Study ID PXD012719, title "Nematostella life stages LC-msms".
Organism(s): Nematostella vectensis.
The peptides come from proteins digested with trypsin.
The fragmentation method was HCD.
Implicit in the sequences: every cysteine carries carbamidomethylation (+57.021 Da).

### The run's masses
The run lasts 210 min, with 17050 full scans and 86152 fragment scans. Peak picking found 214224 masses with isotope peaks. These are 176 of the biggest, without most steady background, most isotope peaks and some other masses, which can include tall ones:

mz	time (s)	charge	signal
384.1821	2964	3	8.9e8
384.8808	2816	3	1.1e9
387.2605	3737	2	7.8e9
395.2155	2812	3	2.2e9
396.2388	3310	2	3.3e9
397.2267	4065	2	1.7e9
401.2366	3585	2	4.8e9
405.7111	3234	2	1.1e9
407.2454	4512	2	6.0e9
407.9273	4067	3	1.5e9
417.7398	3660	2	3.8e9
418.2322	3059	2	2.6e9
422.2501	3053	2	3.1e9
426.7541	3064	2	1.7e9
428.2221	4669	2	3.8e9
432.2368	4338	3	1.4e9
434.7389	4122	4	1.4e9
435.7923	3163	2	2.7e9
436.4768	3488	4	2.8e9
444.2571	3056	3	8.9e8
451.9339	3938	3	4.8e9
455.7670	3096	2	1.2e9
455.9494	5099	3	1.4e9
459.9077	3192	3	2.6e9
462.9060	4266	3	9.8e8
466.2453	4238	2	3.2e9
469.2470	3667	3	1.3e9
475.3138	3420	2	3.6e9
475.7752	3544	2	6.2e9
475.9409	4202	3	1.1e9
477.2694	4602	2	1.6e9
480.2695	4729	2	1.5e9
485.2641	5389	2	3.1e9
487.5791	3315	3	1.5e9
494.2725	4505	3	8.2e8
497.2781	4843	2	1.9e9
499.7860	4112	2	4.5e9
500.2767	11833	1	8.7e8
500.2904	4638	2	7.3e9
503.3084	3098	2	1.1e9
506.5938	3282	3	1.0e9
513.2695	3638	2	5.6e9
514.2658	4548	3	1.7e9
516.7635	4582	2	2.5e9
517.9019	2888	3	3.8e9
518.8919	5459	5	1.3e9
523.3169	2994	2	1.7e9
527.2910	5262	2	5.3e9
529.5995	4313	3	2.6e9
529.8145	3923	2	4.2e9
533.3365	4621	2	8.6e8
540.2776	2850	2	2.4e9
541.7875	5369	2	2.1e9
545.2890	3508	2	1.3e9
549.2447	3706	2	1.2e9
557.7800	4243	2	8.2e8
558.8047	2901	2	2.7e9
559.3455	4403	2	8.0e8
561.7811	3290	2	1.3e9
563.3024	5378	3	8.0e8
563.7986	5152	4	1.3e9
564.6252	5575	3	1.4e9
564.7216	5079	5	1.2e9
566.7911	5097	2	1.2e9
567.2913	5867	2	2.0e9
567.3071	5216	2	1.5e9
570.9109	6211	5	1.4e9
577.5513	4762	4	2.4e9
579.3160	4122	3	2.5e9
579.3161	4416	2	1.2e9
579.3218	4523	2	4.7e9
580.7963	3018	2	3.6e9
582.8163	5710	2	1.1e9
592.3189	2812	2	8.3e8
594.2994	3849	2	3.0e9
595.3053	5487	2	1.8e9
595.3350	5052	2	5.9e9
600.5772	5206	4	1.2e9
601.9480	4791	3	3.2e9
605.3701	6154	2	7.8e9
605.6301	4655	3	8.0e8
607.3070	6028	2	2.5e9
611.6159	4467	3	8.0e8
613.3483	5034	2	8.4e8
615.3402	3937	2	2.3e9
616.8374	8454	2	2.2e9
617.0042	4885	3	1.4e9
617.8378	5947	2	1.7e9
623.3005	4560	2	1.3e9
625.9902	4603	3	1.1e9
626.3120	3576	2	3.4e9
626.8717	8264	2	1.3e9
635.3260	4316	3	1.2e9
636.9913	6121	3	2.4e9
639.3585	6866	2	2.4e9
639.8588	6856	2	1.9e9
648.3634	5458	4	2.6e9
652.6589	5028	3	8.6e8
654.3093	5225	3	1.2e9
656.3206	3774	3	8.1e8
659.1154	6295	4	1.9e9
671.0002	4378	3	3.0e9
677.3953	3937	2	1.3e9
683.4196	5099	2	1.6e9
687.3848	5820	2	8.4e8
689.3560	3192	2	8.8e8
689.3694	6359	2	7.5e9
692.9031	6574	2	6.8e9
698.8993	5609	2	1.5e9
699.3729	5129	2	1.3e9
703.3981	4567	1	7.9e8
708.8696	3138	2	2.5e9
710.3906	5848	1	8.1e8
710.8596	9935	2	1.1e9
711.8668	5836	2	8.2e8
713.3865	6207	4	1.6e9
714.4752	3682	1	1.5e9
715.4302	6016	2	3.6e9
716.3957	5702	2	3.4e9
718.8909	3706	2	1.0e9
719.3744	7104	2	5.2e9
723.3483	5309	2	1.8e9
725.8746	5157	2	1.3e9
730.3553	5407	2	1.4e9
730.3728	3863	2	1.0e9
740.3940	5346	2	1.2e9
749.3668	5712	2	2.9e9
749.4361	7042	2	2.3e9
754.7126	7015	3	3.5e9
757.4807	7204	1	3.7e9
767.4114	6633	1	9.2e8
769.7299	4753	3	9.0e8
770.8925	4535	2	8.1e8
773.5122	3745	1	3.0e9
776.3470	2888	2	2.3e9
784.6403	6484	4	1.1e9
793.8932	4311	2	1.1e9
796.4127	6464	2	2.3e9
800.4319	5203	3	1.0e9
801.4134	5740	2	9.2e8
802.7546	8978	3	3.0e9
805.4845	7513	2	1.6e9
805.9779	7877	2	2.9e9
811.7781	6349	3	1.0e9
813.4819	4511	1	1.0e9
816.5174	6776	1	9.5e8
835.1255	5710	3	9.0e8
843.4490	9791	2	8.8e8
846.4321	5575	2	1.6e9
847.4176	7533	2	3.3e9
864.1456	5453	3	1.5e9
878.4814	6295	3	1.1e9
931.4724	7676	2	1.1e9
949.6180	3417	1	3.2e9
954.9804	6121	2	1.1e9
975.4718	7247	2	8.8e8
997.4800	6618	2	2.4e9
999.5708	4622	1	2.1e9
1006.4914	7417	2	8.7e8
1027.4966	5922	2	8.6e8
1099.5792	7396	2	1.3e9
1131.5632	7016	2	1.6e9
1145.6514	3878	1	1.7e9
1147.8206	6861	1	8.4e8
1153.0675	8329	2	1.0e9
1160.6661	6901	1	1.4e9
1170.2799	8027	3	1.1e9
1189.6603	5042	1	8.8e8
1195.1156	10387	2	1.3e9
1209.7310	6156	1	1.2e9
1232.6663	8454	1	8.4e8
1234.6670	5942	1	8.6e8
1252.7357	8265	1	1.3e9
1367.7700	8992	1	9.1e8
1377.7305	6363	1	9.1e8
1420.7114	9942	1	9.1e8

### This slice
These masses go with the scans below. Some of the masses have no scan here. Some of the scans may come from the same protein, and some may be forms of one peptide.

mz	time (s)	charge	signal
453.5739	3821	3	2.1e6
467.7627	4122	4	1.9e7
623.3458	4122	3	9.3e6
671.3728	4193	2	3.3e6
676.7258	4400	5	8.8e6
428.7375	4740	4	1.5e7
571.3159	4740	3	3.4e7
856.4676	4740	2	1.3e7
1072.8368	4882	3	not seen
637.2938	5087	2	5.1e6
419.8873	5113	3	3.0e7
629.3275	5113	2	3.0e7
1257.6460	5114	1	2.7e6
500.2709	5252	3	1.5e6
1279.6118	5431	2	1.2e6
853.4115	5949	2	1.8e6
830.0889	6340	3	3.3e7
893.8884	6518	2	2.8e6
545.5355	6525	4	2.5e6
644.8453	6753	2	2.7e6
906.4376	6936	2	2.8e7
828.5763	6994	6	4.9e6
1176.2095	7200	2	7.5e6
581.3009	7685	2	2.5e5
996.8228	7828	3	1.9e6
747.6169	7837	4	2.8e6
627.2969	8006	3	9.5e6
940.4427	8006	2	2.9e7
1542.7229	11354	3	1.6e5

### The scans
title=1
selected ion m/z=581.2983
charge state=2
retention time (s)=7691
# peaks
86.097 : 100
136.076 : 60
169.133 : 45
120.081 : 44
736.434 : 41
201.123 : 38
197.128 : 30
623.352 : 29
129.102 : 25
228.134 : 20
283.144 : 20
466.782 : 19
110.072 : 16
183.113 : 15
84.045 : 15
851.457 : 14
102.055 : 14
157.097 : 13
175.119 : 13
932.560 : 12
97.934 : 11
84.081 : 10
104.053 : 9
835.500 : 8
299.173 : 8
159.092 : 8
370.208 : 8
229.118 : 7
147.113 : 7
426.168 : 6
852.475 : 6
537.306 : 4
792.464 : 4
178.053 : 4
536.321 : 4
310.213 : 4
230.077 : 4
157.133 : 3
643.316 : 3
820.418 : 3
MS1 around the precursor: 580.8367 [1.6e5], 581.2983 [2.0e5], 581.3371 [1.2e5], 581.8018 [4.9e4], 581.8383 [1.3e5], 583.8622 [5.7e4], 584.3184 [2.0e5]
What each peak is:
- y1 +R, 175.119
- y4 +TLF, 536.321
- y5 +S, 623.352
- y6 +I, 736.434
- y7 +D, 851.457
- b3 +YFD, 426.168
- a2, 283.144
- int. IS-18, 183.113
- int. IS, 201.123
- int. DI, 229.118
- immonium L/I, 86.097
- immonium F, 120.081
- immonium Y, 136.076
Potential peptides:
- YFDISTLFR | near certain, 99%

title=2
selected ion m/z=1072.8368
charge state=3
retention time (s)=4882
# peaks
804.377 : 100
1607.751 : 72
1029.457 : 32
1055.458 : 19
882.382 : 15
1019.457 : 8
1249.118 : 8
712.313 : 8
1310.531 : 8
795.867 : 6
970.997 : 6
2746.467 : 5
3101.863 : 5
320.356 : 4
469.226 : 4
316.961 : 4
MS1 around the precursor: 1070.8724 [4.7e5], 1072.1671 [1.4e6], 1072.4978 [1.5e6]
What each peak is:
- b15, 1607.751
- b15(2+), 804.377
- b15-17(2+), 795.867
Potential peptides:
- AAGKCTGCEPVYGKKPDDM[Oxidation]FYVLYVDSK via the M+2 peak | toss-up, 60%

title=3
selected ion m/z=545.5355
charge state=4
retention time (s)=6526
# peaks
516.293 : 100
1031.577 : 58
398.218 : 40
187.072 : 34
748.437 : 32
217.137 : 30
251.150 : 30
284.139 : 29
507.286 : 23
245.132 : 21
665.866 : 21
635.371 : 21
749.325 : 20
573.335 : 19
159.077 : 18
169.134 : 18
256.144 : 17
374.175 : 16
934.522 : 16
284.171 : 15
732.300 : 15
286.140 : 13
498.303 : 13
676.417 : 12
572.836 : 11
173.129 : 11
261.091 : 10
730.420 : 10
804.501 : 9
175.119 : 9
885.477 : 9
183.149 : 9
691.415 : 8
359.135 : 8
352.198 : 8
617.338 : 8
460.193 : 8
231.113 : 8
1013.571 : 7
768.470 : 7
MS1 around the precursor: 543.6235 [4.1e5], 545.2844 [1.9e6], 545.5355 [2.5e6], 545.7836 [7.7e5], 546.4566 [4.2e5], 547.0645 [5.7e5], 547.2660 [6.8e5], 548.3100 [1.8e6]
What each peak is:
- y2 +HK, 284.171
- y4 +TL, 498.303
- y7 +WLH, 934.522
- y8 +P, 1031.577
- y8(2+), 516.293
- y9(2+) +L, 572.836
- y11(2+) +DA, 665.866
- b2 +IM, 245.132
- b3 +E, 374.175
- b6 +FNN, 749.325
- y8-18, 1013.571
- y8-18(2+), 507.286
- b6-17, 732.300
- a2, 217.137
- int. DA-28, 159.077
- int. DA, 187.072
- int. LH, 251.150
- int. PW-28, 256.144
- int. ME, 261.091
- int. PW, 284.139
- int. VDA, 286.140
- int. LHT, 352.198
- y9(2+) iso1, 573.335
Potential peptides:
- IMEFNNVDALPWLHTLHK via the M+1 peak | near certain, 99%

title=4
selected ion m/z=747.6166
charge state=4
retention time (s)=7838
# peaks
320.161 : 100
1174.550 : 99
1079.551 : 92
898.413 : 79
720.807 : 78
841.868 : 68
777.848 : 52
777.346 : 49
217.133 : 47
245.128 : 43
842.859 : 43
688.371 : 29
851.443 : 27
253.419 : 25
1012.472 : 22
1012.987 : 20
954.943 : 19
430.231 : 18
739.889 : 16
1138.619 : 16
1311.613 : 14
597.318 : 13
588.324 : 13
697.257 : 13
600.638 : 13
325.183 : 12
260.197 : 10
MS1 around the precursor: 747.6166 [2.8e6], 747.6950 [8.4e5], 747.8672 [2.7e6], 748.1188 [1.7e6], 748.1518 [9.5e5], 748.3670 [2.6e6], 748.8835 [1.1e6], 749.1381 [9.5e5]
What each peak is:
- y5, 588.324
- y12(2+), 720.807
- y13(2+) +I, 777.346
- y14(2+) +E, 841.868
- y15(2+) +L, 898.413
- y16(2+) +I, 954.943
- y17(2+) +D, 1012.472
- b6, 688.371
- b7 +Y, 851.443
- b9 +LD, 1079.551
- y13(2+) iso1, 777.848
Potential peptides:
- TRVPSFYLDILEIGNYWGCDEGARR | very likely, 90%

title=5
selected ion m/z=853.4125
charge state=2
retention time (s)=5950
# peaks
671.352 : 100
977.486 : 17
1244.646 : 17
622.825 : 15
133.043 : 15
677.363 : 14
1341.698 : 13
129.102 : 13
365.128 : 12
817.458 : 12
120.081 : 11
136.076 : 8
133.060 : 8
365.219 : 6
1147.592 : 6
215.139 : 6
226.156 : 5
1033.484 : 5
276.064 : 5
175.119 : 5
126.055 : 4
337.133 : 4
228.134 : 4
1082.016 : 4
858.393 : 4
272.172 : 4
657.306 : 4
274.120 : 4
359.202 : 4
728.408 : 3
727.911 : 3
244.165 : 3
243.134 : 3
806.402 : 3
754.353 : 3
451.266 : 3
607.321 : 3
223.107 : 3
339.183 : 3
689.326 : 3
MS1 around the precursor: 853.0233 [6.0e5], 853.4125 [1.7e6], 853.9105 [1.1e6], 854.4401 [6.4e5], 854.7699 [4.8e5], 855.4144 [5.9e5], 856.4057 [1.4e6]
What each peak is:
- y1 +R, 175.119
- y2 +P, 272.172
- y3 +S, 359.202
- y5 +TF, 607.321
- y7 +PI, 817.458
- y8 +C, 977.486
- y10 +GI, 1147.592
- y11 +P, 1244.646
- y11(2+), 622.825
- y12 +P, 1341.698
- y12(2+), 671.352
- b3 +FGC, 365.128
- a3, 337.133
- int. IT, 215.139
- int. IC, 274.120
- int. PPGI, 365.219
- immonium F, 120.081
- immonium C(cam), 133.043
Potential peptides:
- FGCPPGICPITFSPR | near certain, 99%

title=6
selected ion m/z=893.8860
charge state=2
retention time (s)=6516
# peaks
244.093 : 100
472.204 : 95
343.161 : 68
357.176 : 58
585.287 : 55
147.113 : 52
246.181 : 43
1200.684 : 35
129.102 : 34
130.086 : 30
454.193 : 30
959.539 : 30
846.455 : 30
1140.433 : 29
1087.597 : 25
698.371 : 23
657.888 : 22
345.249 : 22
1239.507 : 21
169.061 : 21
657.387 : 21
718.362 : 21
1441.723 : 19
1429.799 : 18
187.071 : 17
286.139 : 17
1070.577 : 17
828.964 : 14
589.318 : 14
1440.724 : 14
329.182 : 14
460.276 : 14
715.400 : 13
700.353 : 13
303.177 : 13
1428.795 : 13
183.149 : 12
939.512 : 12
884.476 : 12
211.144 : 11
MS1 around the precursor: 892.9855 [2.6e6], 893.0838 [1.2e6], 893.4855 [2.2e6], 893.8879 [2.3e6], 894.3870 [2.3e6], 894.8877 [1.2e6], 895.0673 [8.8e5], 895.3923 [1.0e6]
What each peak is:
- y9, 1140.433
- y10 +V, 1239.507
- b2 +GE, 187.071
- b2-18, 169.061
Potential peptides:
- GETFLVCENGMWGMR | toss-up, 60%

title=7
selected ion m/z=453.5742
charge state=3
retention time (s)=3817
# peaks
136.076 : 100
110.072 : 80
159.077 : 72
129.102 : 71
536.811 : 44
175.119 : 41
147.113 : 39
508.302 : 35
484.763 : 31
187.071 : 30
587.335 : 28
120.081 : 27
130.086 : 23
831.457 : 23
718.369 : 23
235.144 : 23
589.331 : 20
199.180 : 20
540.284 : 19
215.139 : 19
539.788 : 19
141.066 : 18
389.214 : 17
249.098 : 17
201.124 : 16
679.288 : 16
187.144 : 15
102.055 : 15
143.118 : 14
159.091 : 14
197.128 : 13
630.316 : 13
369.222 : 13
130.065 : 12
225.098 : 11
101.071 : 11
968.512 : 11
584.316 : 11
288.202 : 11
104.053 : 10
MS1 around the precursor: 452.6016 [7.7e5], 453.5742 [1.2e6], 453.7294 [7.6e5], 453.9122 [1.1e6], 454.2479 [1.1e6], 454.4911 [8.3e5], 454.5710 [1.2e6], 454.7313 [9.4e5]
What each peak is:
- y1 +R, 175.119
- y3 +VD, 389.214
- y5 +SL, 589.331
- y6 +E, 718.369
- y7 +L, 831.457
- y8 +H, 968.512
- y8(2+), 484.763
- y10(2+) +YQ, 630.316
- y9-18(2+), 539.788
- y9-17(2+), 540.284
- a2, 235.144
- int. SL, 201.124
- immonium Q, 101.071
- immonium E, 102.055
- immonium H, 110.072
- immonium Y, 136.076
Potential peptides:
- VYQHLESLVDR | near certain, 99%

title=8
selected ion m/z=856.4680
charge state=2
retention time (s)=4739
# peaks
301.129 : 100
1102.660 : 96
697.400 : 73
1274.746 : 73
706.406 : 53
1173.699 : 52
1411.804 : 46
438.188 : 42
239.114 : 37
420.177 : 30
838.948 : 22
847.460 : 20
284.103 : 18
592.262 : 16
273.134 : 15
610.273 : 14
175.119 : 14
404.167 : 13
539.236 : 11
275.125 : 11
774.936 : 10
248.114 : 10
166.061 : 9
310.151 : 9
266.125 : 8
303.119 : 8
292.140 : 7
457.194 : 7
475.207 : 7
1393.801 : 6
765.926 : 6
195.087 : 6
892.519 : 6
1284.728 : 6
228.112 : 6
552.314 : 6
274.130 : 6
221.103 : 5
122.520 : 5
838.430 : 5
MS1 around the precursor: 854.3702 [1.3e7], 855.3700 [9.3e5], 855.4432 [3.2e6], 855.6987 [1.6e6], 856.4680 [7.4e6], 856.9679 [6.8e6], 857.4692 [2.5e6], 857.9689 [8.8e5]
What each peak is:
- y1 +R, 175.119
- y4 +YTL, 552.314
- y7 +NLL, 892.519
- y9 +PI, 1102.660
- y10 +A, 1173.699
- y11 +T, 1274.746
- y12 +H, 1411.804
- y12(2+), 706.406
- y13(2+) +H, 774.936
- b2 +YH, 301.129
- b3 +H, 438.188
- b4 +T, 539.236
- b5 +A, 610.273
- y12-18, 1393.801
- y12-18(2+), 697.400
- y13-18(2+), 765.926
- b3-18, 420.177
- b5-18, 592.262
- a2, 273.134
- precursor-18(2+), 847.460
- int. HT-18, 221.103
- int. HT, 239.114
- int. HH, 275.125
- int. HTA-18, 292.140
- int. HTA, 310.151
Potential peptides:
- YHHTAPINLLYTLR | near certain, 99%

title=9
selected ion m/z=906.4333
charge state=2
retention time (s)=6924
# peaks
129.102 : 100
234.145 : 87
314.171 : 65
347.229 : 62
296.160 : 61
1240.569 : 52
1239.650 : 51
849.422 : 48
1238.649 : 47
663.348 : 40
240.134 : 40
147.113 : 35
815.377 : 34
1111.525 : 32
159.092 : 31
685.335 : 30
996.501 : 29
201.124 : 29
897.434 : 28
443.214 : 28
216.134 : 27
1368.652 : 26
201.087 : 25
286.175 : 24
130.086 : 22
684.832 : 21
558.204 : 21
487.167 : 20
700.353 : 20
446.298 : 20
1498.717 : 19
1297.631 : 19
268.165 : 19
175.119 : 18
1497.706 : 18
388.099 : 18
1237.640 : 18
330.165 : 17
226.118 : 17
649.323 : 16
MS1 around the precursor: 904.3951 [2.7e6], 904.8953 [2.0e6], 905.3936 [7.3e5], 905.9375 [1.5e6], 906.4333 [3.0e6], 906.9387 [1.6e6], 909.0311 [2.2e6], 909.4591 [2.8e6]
What each peak is:
- y1 +K, 147.113
- y2 +S, 234.145
- y3 +L, 347.229
- y4 +V, 446.298
- y6 +GC, 663.348
- y7 +W, 849.422
- y8 +F, 996.501
- y9 +D, 1111.525
- y10 +E, 1240.569
- y11 +K, 1368.652
- y11(2+), 684.832
- y12 +E, 1497.706
- y1-18, 129.102
- y1-17, 130.086
- y2-18, 216.134
- precursor-18(2+), 897.434
- int. SL, 201.124
- int. SLE, 330.165
- immonium W, 159.092
- y11(2+) iso1, 685.335
- y12 iso1, 1498.717
Potential peptides:
- [Carbamyl]-ASLEKEDFWGCVLSK | very likely, 85%

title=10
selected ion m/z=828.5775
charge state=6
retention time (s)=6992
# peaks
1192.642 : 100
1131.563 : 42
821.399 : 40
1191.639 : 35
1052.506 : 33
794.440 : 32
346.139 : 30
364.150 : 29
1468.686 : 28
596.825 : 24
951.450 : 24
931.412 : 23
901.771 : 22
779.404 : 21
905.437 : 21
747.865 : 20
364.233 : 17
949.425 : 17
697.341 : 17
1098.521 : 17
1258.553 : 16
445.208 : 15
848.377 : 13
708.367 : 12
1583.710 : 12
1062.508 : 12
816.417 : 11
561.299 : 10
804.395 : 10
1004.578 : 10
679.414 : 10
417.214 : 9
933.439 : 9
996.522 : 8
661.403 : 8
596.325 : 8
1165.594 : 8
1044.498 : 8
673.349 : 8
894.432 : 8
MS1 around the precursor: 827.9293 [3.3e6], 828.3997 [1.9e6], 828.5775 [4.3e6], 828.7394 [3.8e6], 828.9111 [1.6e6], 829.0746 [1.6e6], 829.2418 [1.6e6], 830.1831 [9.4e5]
What each peak is: none
Potential peptides: unidentified

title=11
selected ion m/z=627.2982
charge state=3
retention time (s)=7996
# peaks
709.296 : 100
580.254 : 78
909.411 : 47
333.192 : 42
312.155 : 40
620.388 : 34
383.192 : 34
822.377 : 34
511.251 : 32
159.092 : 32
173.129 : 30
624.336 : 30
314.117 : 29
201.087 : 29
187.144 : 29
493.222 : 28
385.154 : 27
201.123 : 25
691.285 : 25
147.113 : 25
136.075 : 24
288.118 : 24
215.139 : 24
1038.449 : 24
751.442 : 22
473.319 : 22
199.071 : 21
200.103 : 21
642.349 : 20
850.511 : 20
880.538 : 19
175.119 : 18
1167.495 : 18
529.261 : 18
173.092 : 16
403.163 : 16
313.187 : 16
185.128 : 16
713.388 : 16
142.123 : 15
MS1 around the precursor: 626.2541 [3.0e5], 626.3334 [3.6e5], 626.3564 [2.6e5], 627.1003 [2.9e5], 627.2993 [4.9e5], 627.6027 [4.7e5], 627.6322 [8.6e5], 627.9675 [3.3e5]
What each peak is:
- y1 +K, 147.113
- y2 +W, 333.192
- y3 +C, 493.222
- y4 +S, 580.254
- y5 +E, 709.296
- y6 +L, 822.377
- y7 +S, 909.411
- y8 +E, 1038.449
- y9 +E, 1167.495
- b5, 529.261
- b6 +L, 642.349
- b7 +A, 713.388
- y5-18, 691.285
- b2-18, 199.071
- b3-18, 312.155
- b4-18, 383.192
- b5-18, 511.251
- b6-18, 624.336
- int. AE-28, 173.092
- int. SL-28, 173.129
- int. LA, 185.128
- int. AQ, 200.103
- int. AE, 201.087
- int. SL, 201.123
- int. LAQ, 313.187
- immonium W, 159.092
Potential peptides:
- ESLAQLAEESLESCWK | near certain, 99%

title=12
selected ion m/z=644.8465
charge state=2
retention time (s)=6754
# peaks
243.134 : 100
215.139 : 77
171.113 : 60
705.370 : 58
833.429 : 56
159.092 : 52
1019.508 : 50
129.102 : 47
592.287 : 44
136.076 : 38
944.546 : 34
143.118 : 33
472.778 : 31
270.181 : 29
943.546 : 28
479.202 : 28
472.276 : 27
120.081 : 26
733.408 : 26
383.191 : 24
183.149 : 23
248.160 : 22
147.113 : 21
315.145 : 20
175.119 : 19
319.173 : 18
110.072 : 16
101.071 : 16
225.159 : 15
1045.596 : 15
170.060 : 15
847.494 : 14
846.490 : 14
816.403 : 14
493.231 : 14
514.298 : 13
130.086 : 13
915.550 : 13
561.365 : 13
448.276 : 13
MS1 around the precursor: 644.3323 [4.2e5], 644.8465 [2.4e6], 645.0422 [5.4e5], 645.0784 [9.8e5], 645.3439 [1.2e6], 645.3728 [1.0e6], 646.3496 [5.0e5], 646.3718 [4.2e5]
What each peak is:
- y1 +R, 175.119
- y3 +GS, 319.173
- y4 +C, 479.202
- y5 +L, 592.287
- y6 +L, 705.370
- y7 +Q, 833.429
- y8 +W, 1019.508
- b2 +GL, 171.113
- b3 +V, 270.181
- y7-17, 816.403
- a2, 143.118
- immonium Q, 101.071
- immonium W, 159.092
Potential peptides:
- GLVWQLLCGSR | near certain, 99%

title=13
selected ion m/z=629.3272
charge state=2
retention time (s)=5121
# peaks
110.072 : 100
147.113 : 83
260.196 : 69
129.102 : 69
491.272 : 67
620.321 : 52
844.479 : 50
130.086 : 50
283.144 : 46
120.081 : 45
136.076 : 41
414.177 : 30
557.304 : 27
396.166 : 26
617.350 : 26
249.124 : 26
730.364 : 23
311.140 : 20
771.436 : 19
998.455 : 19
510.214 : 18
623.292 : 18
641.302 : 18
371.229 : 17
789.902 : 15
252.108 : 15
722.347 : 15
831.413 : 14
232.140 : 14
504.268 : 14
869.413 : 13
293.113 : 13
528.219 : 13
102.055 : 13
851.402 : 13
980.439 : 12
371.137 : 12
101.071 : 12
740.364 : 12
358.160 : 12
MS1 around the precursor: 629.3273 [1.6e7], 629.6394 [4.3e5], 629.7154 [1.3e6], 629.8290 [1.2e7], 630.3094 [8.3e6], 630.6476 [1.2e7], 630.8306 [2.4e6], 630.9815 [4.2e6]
What each peak is:
- y1 +K, 147.113
- y2 +I, 260.196
- y4 +DE, 504.268
- y5 +L, 617.350
- y7 +NI, 844.479
- y8(2+) +H, 491.272
- b3 +EFH, 414.177
- b4 +N, 528.219
- b5 +I, 641.302
- b7 +LD, 869.413
- b8 +E, 998.455
- y1-18, 129.102
- y1-17, 130.086
- y3-18, 371.229
- b3-18, 396.166
- b4-18, 510.214
- b5-18, 623.292
- b7-18, 851.402
- b8-18, 980.439
- a1, 102.055
- a2, 249.124
- precursor-18(2+), 620.321
- int. HN, 252.108
- int. LDE, 358.160
- immonium H, 110.072
- immonium F, 120.081
Potential peptides:
- EFHNILDEIK | near certain, 99%

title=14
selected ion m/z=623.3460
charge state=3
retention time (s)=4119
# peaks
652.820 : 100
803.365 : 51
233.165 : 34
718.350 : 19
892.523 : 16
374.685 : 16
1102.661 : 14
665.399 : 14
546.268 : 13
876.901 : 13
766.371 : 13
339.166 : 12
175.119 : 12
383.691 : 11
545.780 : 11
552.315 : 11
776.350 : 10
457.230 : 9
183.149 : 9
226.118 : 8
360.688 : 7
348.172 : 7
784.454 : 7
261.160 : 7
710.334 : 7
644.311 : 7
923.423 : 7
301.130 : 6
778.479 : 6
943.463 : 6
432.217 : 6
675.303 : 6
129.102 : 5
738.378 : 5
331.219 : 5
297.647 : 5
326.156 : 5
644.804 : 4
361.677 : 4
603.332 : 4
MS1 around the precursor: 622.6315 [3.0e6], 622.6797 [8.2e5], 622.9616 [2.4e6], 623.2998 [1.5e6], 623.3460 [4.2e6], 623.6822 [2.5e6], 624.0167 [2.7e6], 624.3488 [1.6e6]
Against scan 8, the neutral mass is about 156.09 Da heavier. Recurring here: that scan's y1, y4, y7 and y9. Moved by the same mass: scan 8's b2 to 457.230 (b3 here), b5 to 766.371 (b6 here).
What each peak is:
- y1 +R, 175.119
- y4 +YTL, 552.315
- y5 +L, 665.399
- y6 +L, 778.479
- y7 +N, 892.523
- y9 +PI, 1102.661
- b3 +RYH, 457.230
- b4(2+) +H, 297.647
- b5(2+) +T, 348.172
- b6 +A, 766.371
- b6(2+), 383.691
- b7(2+) +P, 432.217
- b9(2+) +IN, 545.780
- b5-18(2+), 339.166
- b6-18(2+), 374.685
- a6, 738.378
Potential peptides:
- RYHHTAPINLLYTLR | near certain, 99%

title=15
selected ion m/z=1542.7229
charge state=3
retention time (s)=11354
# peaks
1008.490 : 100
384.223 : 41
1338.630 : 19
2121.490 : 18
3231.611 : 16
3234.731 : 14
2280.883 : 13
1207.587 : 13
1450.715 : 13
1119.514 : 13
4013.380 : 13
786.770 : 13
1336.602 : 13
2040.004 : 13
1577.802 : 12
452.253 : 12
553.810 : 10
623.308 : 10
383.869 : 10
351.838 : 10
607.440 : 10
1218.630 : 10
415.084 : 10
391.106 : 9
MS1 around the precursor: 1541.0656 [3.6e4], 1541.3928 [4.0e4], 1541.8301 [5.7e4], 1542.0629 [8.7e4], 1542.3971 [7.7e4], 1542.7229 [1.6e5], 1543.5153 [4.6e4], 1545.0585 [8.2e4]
What each peak is: none
Potential peptides: no peptide assigned

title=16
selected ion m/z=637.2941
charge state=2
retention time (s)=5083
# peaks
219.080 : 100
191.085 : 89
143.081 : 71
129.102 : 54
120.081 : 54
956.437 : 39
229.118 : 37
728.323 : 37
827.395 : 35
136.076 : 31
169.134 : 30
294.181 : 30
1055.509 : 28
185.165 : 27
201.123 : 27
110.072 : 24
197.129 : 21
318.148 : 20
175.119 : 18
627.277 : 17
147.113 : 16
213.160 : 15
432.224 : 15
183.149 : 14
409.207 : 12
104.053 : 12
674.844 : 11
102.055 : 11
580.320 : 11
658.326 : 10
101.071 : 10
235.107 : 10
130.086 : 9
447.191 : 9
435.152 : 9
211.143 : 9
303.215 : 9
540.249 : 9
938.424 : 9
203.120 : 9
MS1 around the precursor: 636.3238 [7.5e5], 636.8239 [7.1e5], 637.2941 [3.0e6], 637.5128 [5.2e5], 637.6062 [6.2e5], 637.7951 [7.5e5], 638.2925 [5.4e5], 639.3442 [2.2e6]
What each peak is:
- y1 +K, 147.113
- y2 +F, 294.181
- y3 +D, 409.207
- y4 +M, 540.249
- y5 +S, 627.277
- y6 +T, 728.323
- y7 +V, 827.395
- y8 +E, 956.437
- y9 +V, 1055.509
- b2 +SM, 219.080
- b3 +V, 318.148
- b4 +E, 447.191
- y1-18, 129.102
- y1-17, 130.086
- y8-18, 938.424
- a2, 191.085
- int. VT, 201.123
- int. VE, 229.118
- int. TSMD, 435.152
- immonium E, 102.055
- immonium M, 104.053
- immonium F, 120.081
Potential peptides:
- SMVEVTSMDFK | near certain, 99%

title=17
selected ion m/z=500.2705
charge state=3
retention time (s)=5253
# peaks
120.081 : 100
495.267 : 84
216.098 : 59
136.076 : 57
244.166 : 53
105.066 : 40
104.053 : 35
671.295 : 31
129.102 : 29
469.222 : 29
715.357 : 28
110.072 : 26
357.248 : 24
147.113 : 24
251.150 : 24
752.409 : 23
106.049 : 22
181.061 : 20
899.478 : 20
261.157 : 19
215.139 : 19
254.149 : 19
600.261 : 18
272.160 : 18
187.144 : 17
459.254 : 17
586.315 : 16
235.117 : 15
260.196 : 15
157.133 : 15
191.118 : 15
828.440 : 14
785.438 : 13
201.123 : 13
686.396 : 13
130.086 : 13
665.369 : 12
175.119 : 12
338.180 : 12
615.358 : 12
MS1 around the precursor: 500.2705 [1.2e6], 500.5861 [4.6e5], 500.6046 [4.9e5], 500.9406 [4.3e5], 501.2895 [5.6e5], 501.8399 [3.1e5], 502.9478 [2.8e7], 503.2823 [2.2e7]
What each peak is:
- y1 +K, 147.113
- y2 +N, 261.157
- y4 +PH, 495.267
- y6 +GI, 665.369
- y7 +S, 752.409
- y8 +F, 899.478
- b2 +SQ, 216.098
- y1-18, 129.102
- y1-17, 130.086
- int. LSA-18, 254.149
- int. LSA, 272.160
- immonium H, 110.072
- immonium F, 120.081
Potential peptides:
- SQLSALFSGIPHNK | near certain, 99%
Further peaks fit a co-eluting peptide: HLSMMALENDLPK [z=3] - y2 244.166, b2 251.150, b3 338.180, y3 357.248, b4 469.222, y5 586.315, b5 600.261, y6 715.357

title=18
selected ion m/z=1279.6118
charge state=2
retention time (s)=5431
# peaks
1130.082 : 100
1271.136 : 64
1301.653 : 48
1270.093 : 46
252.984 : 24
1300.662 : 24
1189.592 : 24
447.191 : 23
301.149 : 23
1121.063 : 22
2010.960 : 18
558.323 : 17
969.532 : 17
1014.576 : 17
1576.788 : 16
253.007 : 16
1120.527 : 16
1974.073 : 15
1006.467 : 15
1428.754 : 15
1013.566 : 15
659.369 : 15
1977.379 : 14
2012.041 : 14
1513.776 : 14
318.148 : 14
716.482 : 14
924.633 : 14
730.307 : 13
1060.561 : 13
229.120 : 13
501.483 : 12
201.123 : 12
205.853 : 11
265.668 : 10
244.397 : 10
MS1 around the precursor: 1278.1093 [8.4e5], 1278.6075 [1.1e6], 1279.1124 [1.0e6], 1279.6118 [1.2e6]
What each peak is:
- y9, 1013.566
- y12 +GDD, 1300.662
- y13 +K, 1428.754
- b3 +SMV, 318.148
- b4 +E, 447.191
- y9 iso1, 1014.576
Potential peptides:
- SMVEVTSMDFKGDDSTHTIVSLR via the M+3 peak | toss-up, 60%

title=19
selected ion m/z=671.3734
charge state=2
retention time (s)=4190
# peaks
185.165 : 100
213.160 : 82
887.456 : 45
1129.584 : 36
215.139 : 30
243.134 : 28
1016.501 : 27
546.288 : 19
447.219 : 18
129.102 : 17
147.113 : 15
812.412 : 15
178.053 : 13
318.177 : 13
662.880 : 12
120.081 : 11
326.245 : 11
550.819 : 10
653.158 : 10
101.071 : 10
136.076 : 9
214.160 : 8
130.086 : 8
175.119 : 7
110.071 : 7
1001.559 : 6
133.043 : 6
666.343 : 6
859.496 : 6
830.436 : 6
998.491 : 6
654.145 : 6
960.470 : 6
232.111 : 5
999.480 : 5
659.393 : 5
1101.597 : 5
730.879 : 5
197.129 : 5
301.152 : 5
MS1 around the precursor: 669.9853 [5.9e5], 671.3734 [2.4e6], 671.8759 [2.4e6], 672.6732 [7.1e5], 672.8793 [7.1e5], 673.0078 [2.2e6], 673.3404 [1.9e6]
What each peak is:
- y1 +K, 147.113
- y3 +NG, 318.177
- y4 +E, 447.219
- y5 +V, 546.288
- y8 +GNI, 830.436
- y9 +G, 887.456
- y10 +E, 1016.501
- y11 +L, 1129.584
- b2 +IV, 213.160
- b3 +L, 326.245
- y1-18, 129.102
- y1-17, 130.086
- y3-17, 301.152
- y10-18, 998.491
- y10-17, 999.480
- b7-17, 666.343
- a2, 185.165
- int. LE-28, 215.139
- int. LE, 243.134
Potential peptides:
- IVLEGGNIVENGK | toss-up, 50%
- IVIEGGNIVENGK | toss-up, 50%

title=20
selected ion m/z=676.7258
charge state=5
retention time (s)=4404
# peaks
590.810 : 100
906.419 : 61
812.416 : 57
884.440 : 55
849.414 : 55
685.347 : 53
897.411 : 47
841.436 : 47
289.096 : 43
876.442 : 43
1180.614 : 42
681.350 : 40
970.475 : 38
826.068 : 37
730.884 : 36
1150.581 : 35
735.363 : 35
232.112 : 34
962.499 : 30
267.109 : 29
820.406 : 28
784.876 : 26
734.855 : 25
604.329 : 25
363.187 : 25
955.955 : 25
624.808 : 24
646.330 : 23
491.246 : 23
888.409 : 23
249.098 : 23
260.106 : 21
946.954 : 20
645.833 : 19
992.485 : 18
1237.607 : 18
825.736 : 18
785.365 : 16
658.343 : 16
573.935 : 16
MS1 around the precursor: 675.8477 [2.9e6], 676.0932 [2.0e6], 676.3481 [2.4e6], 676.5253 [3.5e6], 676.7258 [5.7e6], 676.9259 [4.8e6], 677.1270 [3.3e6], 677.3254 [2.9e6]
What each peak is:
- y6, 685.347
- y8 +GV, 841.436
- y9 +E, 970.475
- y11 +PL, 1180.614
- y11(2+), 590.810
- y13(2+) +CQ, 734.855
- y22(3+), 785.365
- b2 +EH, 267.109
- b17(2+), 906.419
- b18(2+) +V, 955.955
- y12-18(2+), 645.833
- y12-17(2+), 646.330
- b2-18, 249.098
- b17-18(2+), 897.411
- b18-18(2+), 946.954
- int. VC-28, 232.112
- int. VC, 260.106
- int. CQ, 289.096
- y13(2+) iso1, 735.363
Potential peptides:
- EHKPAAMFITHSESSTGVCQPLEGVGALCHK via the M+1 peak | very likely, 90%

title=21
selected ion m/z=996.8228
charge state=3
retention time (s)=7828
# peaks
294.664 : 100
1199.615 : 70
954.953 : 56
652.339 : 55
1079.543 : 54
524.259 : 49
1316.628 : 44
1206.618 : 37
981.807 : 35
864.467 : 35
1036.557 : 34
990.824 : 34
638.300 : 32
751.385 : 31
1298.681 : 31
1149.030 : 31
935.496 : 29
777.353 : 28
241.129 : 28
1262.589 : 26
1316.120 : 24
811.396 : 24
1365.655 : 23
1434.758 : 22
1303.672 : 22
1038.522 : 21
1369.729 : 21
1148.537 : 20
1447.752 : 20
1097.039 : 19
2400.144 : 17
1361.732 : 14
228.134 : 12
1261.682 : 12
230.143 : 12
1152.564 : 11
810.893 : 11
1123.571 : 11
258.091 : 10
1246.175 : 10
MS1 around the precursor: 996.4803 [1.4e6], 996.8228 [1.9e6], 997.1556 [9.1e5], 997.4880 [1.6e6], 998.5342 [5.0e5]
What each peak is:
- y4(2+), 230.143
- y5(2+) +E, 294.664
- y13(2+), 777.353
- y16(2+) +ILE, 954.953
- y22(2+), 1316.120
- y23(2+) +V, 1365.655
- b9, 1079.543
- b12 +ILE, 1434.758
- b20, 2400.144
- b2-17, 241.129
- precursor-17(3+), 990.824
- y22(2+) iso1, 1316.628
Potential peptides:
- TRVPSFYLDILEIGNYWGCDEGARR via the M+1 peak | very likely, 90%

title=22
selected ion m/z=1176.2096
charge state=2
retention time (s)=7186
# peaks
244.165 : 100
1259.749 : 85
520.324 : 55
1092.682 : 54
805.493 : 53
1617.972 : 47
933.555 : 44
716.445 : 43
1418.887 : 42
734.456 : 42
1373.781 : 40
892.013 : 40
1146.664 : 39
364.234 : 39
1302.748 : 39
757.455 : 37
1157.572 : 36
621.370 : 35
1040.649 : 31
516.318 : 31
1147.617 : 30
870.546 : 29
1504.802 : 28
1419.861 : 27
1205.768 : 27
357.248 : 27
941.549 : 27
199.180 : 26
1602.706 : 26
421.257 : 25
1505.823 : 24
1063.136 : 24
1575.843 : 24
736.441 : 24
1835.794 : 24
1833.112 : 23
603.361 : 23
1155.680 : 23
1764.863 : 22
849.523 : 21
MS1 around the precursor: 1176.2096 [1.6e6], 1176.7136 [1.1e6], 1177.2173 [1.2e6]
What each peak is:
- y2 +PK, 244.165
- y3 +L, 357.248
- y10, 1092.682
- y11 +L, 1205.768
- y14 +GGV, 1418.887
- y16 +AQ, 1617.972
- y21(2+), 1063.136
- b3 +LLH, 364.234
- b4 +G, 421.257
- b5 +V, 520.324
- b6 +T, 621.370
- b7 +I, 734.456
- b8 +A, 805.493
- b9 +Q, 933.555
- b12 +GGV, 1146.664
- b13 +L, 1259.749
- b18(2+), 892.013
- b19(2+) +V, 941.549
- b6-18, 603.361
- b7-18, 716.445
- a2, 199.180
Potential peptides:
- LLHGVTIAQGGVLPNIQAVLLPK | near certain, 99%
Further peaks fit a co-eluting peptide: SVEETTQAMAFDGIILQGQALK [z=2] - y7 757.455, y8 870.546, y10 1040.649, y11 1155.680, y12 1302.748, y13 1373.781

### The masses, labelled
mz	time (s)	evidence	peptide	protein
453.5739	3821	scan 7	VYQHLESLVDR	Uncharacterized protein (A7RF14)
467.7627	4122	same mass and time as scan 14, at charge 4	RYHHTAPINLLYTLR	Alanine--glyoxylate aminotransferase (A7SBV0)
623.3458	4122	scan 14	RYHHTAPINLLYTLR	Alanine--glyoxylate aminotransferase (A7SBV0)
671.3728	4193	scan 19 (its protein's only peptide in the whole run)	IVLEGGNIVENGK (I or L uncertain)	Agmatine deiminase (A7S1C5) (rests on one peptide)
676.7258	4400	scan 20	EHKPAAMFITHSESSTGVCQPLEGVGALCHK via the M+1 peak	Alanine--glyoxylate aminotransferase (A7SBV0)
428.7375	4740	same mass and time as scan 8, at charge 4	YHHTAPINLLYTLR	Alanine--glyoxylate aminotransferase (A7SBV0)
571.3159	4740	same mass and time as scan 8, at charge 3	YHHTAPINLLYTLR	Alanine--glyoxylate aminotransferase (A7SBV0)
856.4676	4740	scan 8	YHHTAPINLLYTLR	Alanine--glyoxylate aminotransferase (A7SBV0)
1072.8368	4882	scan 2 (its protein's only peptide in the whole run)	AAGKCTGCEPVYGKKPDDM[Oxidation]FYVLYVDSK via the M+2 peak (uncertain)	Uncharacterized protein (A7SSA0), if the peptide is right (rests on one peptide)
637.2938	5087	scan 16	SMVEVTSMDFK	Nucleophosmin (A7RZK8)
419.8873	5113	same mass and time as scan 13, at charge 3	EFHNILDEIK	Alanine--glyoxylate aminotransferase (A7SBV0)
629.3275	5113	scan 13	EFHNILDEIK	Alanine--glyoxylate aminotransferase (A7SBV0)
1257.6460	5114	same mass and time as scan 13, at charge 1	EFHNILDEIK	Alanine--glyoxylate aminotransferase (A7SBV0)
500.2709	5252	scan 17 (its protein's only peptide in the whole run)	SQLSALFSGIPHNK	Uncharacterized protein (A7SSA0) (rests on one peptide)
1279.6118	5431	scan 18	SMVEVTSMDFKGDDSTHTIVSLR via the M+3 peak (uncertain)	Nucleophosmin (A7RZK8), if the peptide is right
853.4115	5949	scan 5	FGCPPGICPITFSPR	Alanine--glyoxylate aminotransferase (A7SBV0)
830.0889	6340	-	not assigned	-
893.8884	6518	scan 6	GETFLVCENGMWGMR (uncertain)	Alanine--glyoxylate aminotransferase (A7SBV0), if the peptide is right
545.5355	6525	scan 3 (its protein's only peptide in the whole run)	IMEFNNVDALPWLHTLHK via the M+1 peak	Uncharacterized protein (A7SSA0) (rests on one peptide)
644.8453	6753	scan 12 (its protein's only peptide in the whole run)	GLVWQLLCGSR	Rab-GAP TBC domain-containing protein (A7SNS6) (rests on one peptide)
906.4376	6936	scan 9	[Carbamyl]-ASLEKEDFWGCVLSK	Nucleophosmin (A7RZK8)
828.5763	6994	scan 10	not assigned	-
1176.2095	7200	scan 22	LLHGVTIAQGGVLPNIQAVLLPK	Histone H2A (A7T8N1)
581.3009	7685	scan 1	YFDISTLFR	Uncharacterized protein (A7RF14)
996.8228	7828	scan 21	TRVPSFYLDILEIGNYWGCDEGARR via the M+1 peak	Alanine--glyoxylate aminotransferase (A7SBV0)
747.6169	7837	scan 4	TRVPSFYLDILEIGNYWGCDEGARR	Alanine--glyoxylate aminotransferase (A7SBV0)
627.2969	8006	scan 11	ESLAQLAEESLESCWK	Alanine--glyoxylate aminotransferase (A7SBV0)
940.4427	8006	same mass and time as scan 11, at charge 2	ESLAQLAEESLESCWK	Alanine--glyoxylate aminotransferase (A7SBV0)
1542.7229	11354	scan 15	not assigned	-

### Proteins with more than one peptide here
- Scans 1 and 7: 2 peptides of Uncharacterized protein (NEMVEDRAFT_v1g237769, A7RF14). These scans cover residues 345-355 and 419-427 of its 637 residues.
- Scans 3 and 17: 2 peptides of Uncharacterized protein (NEMVEDRAFT_v1g247082, A7SSA0). These scans cover residues 410-441 of its 805 residues. Scan 2 may belong here too.
- Scans 4, 5, 8, 11, 13, 14, 20 and 21: 7 peptides of Alanine--glyoxylate aminotransferase (NEMVEDRAFT_v1g112567, A7SBV0). These scans cover residues 51-60, 144-174, 210-224 and 234-288 of its 393 residues. Scan 6 may belong here too.
- Scans 9 and 16: 2 peptides of Nucleophosmin (NEMVEDRAFT_v1g241784, A7RZK8). These scans cover residues 2-16 and 56-66 of its 362 residues. Scan 18 may belong here too.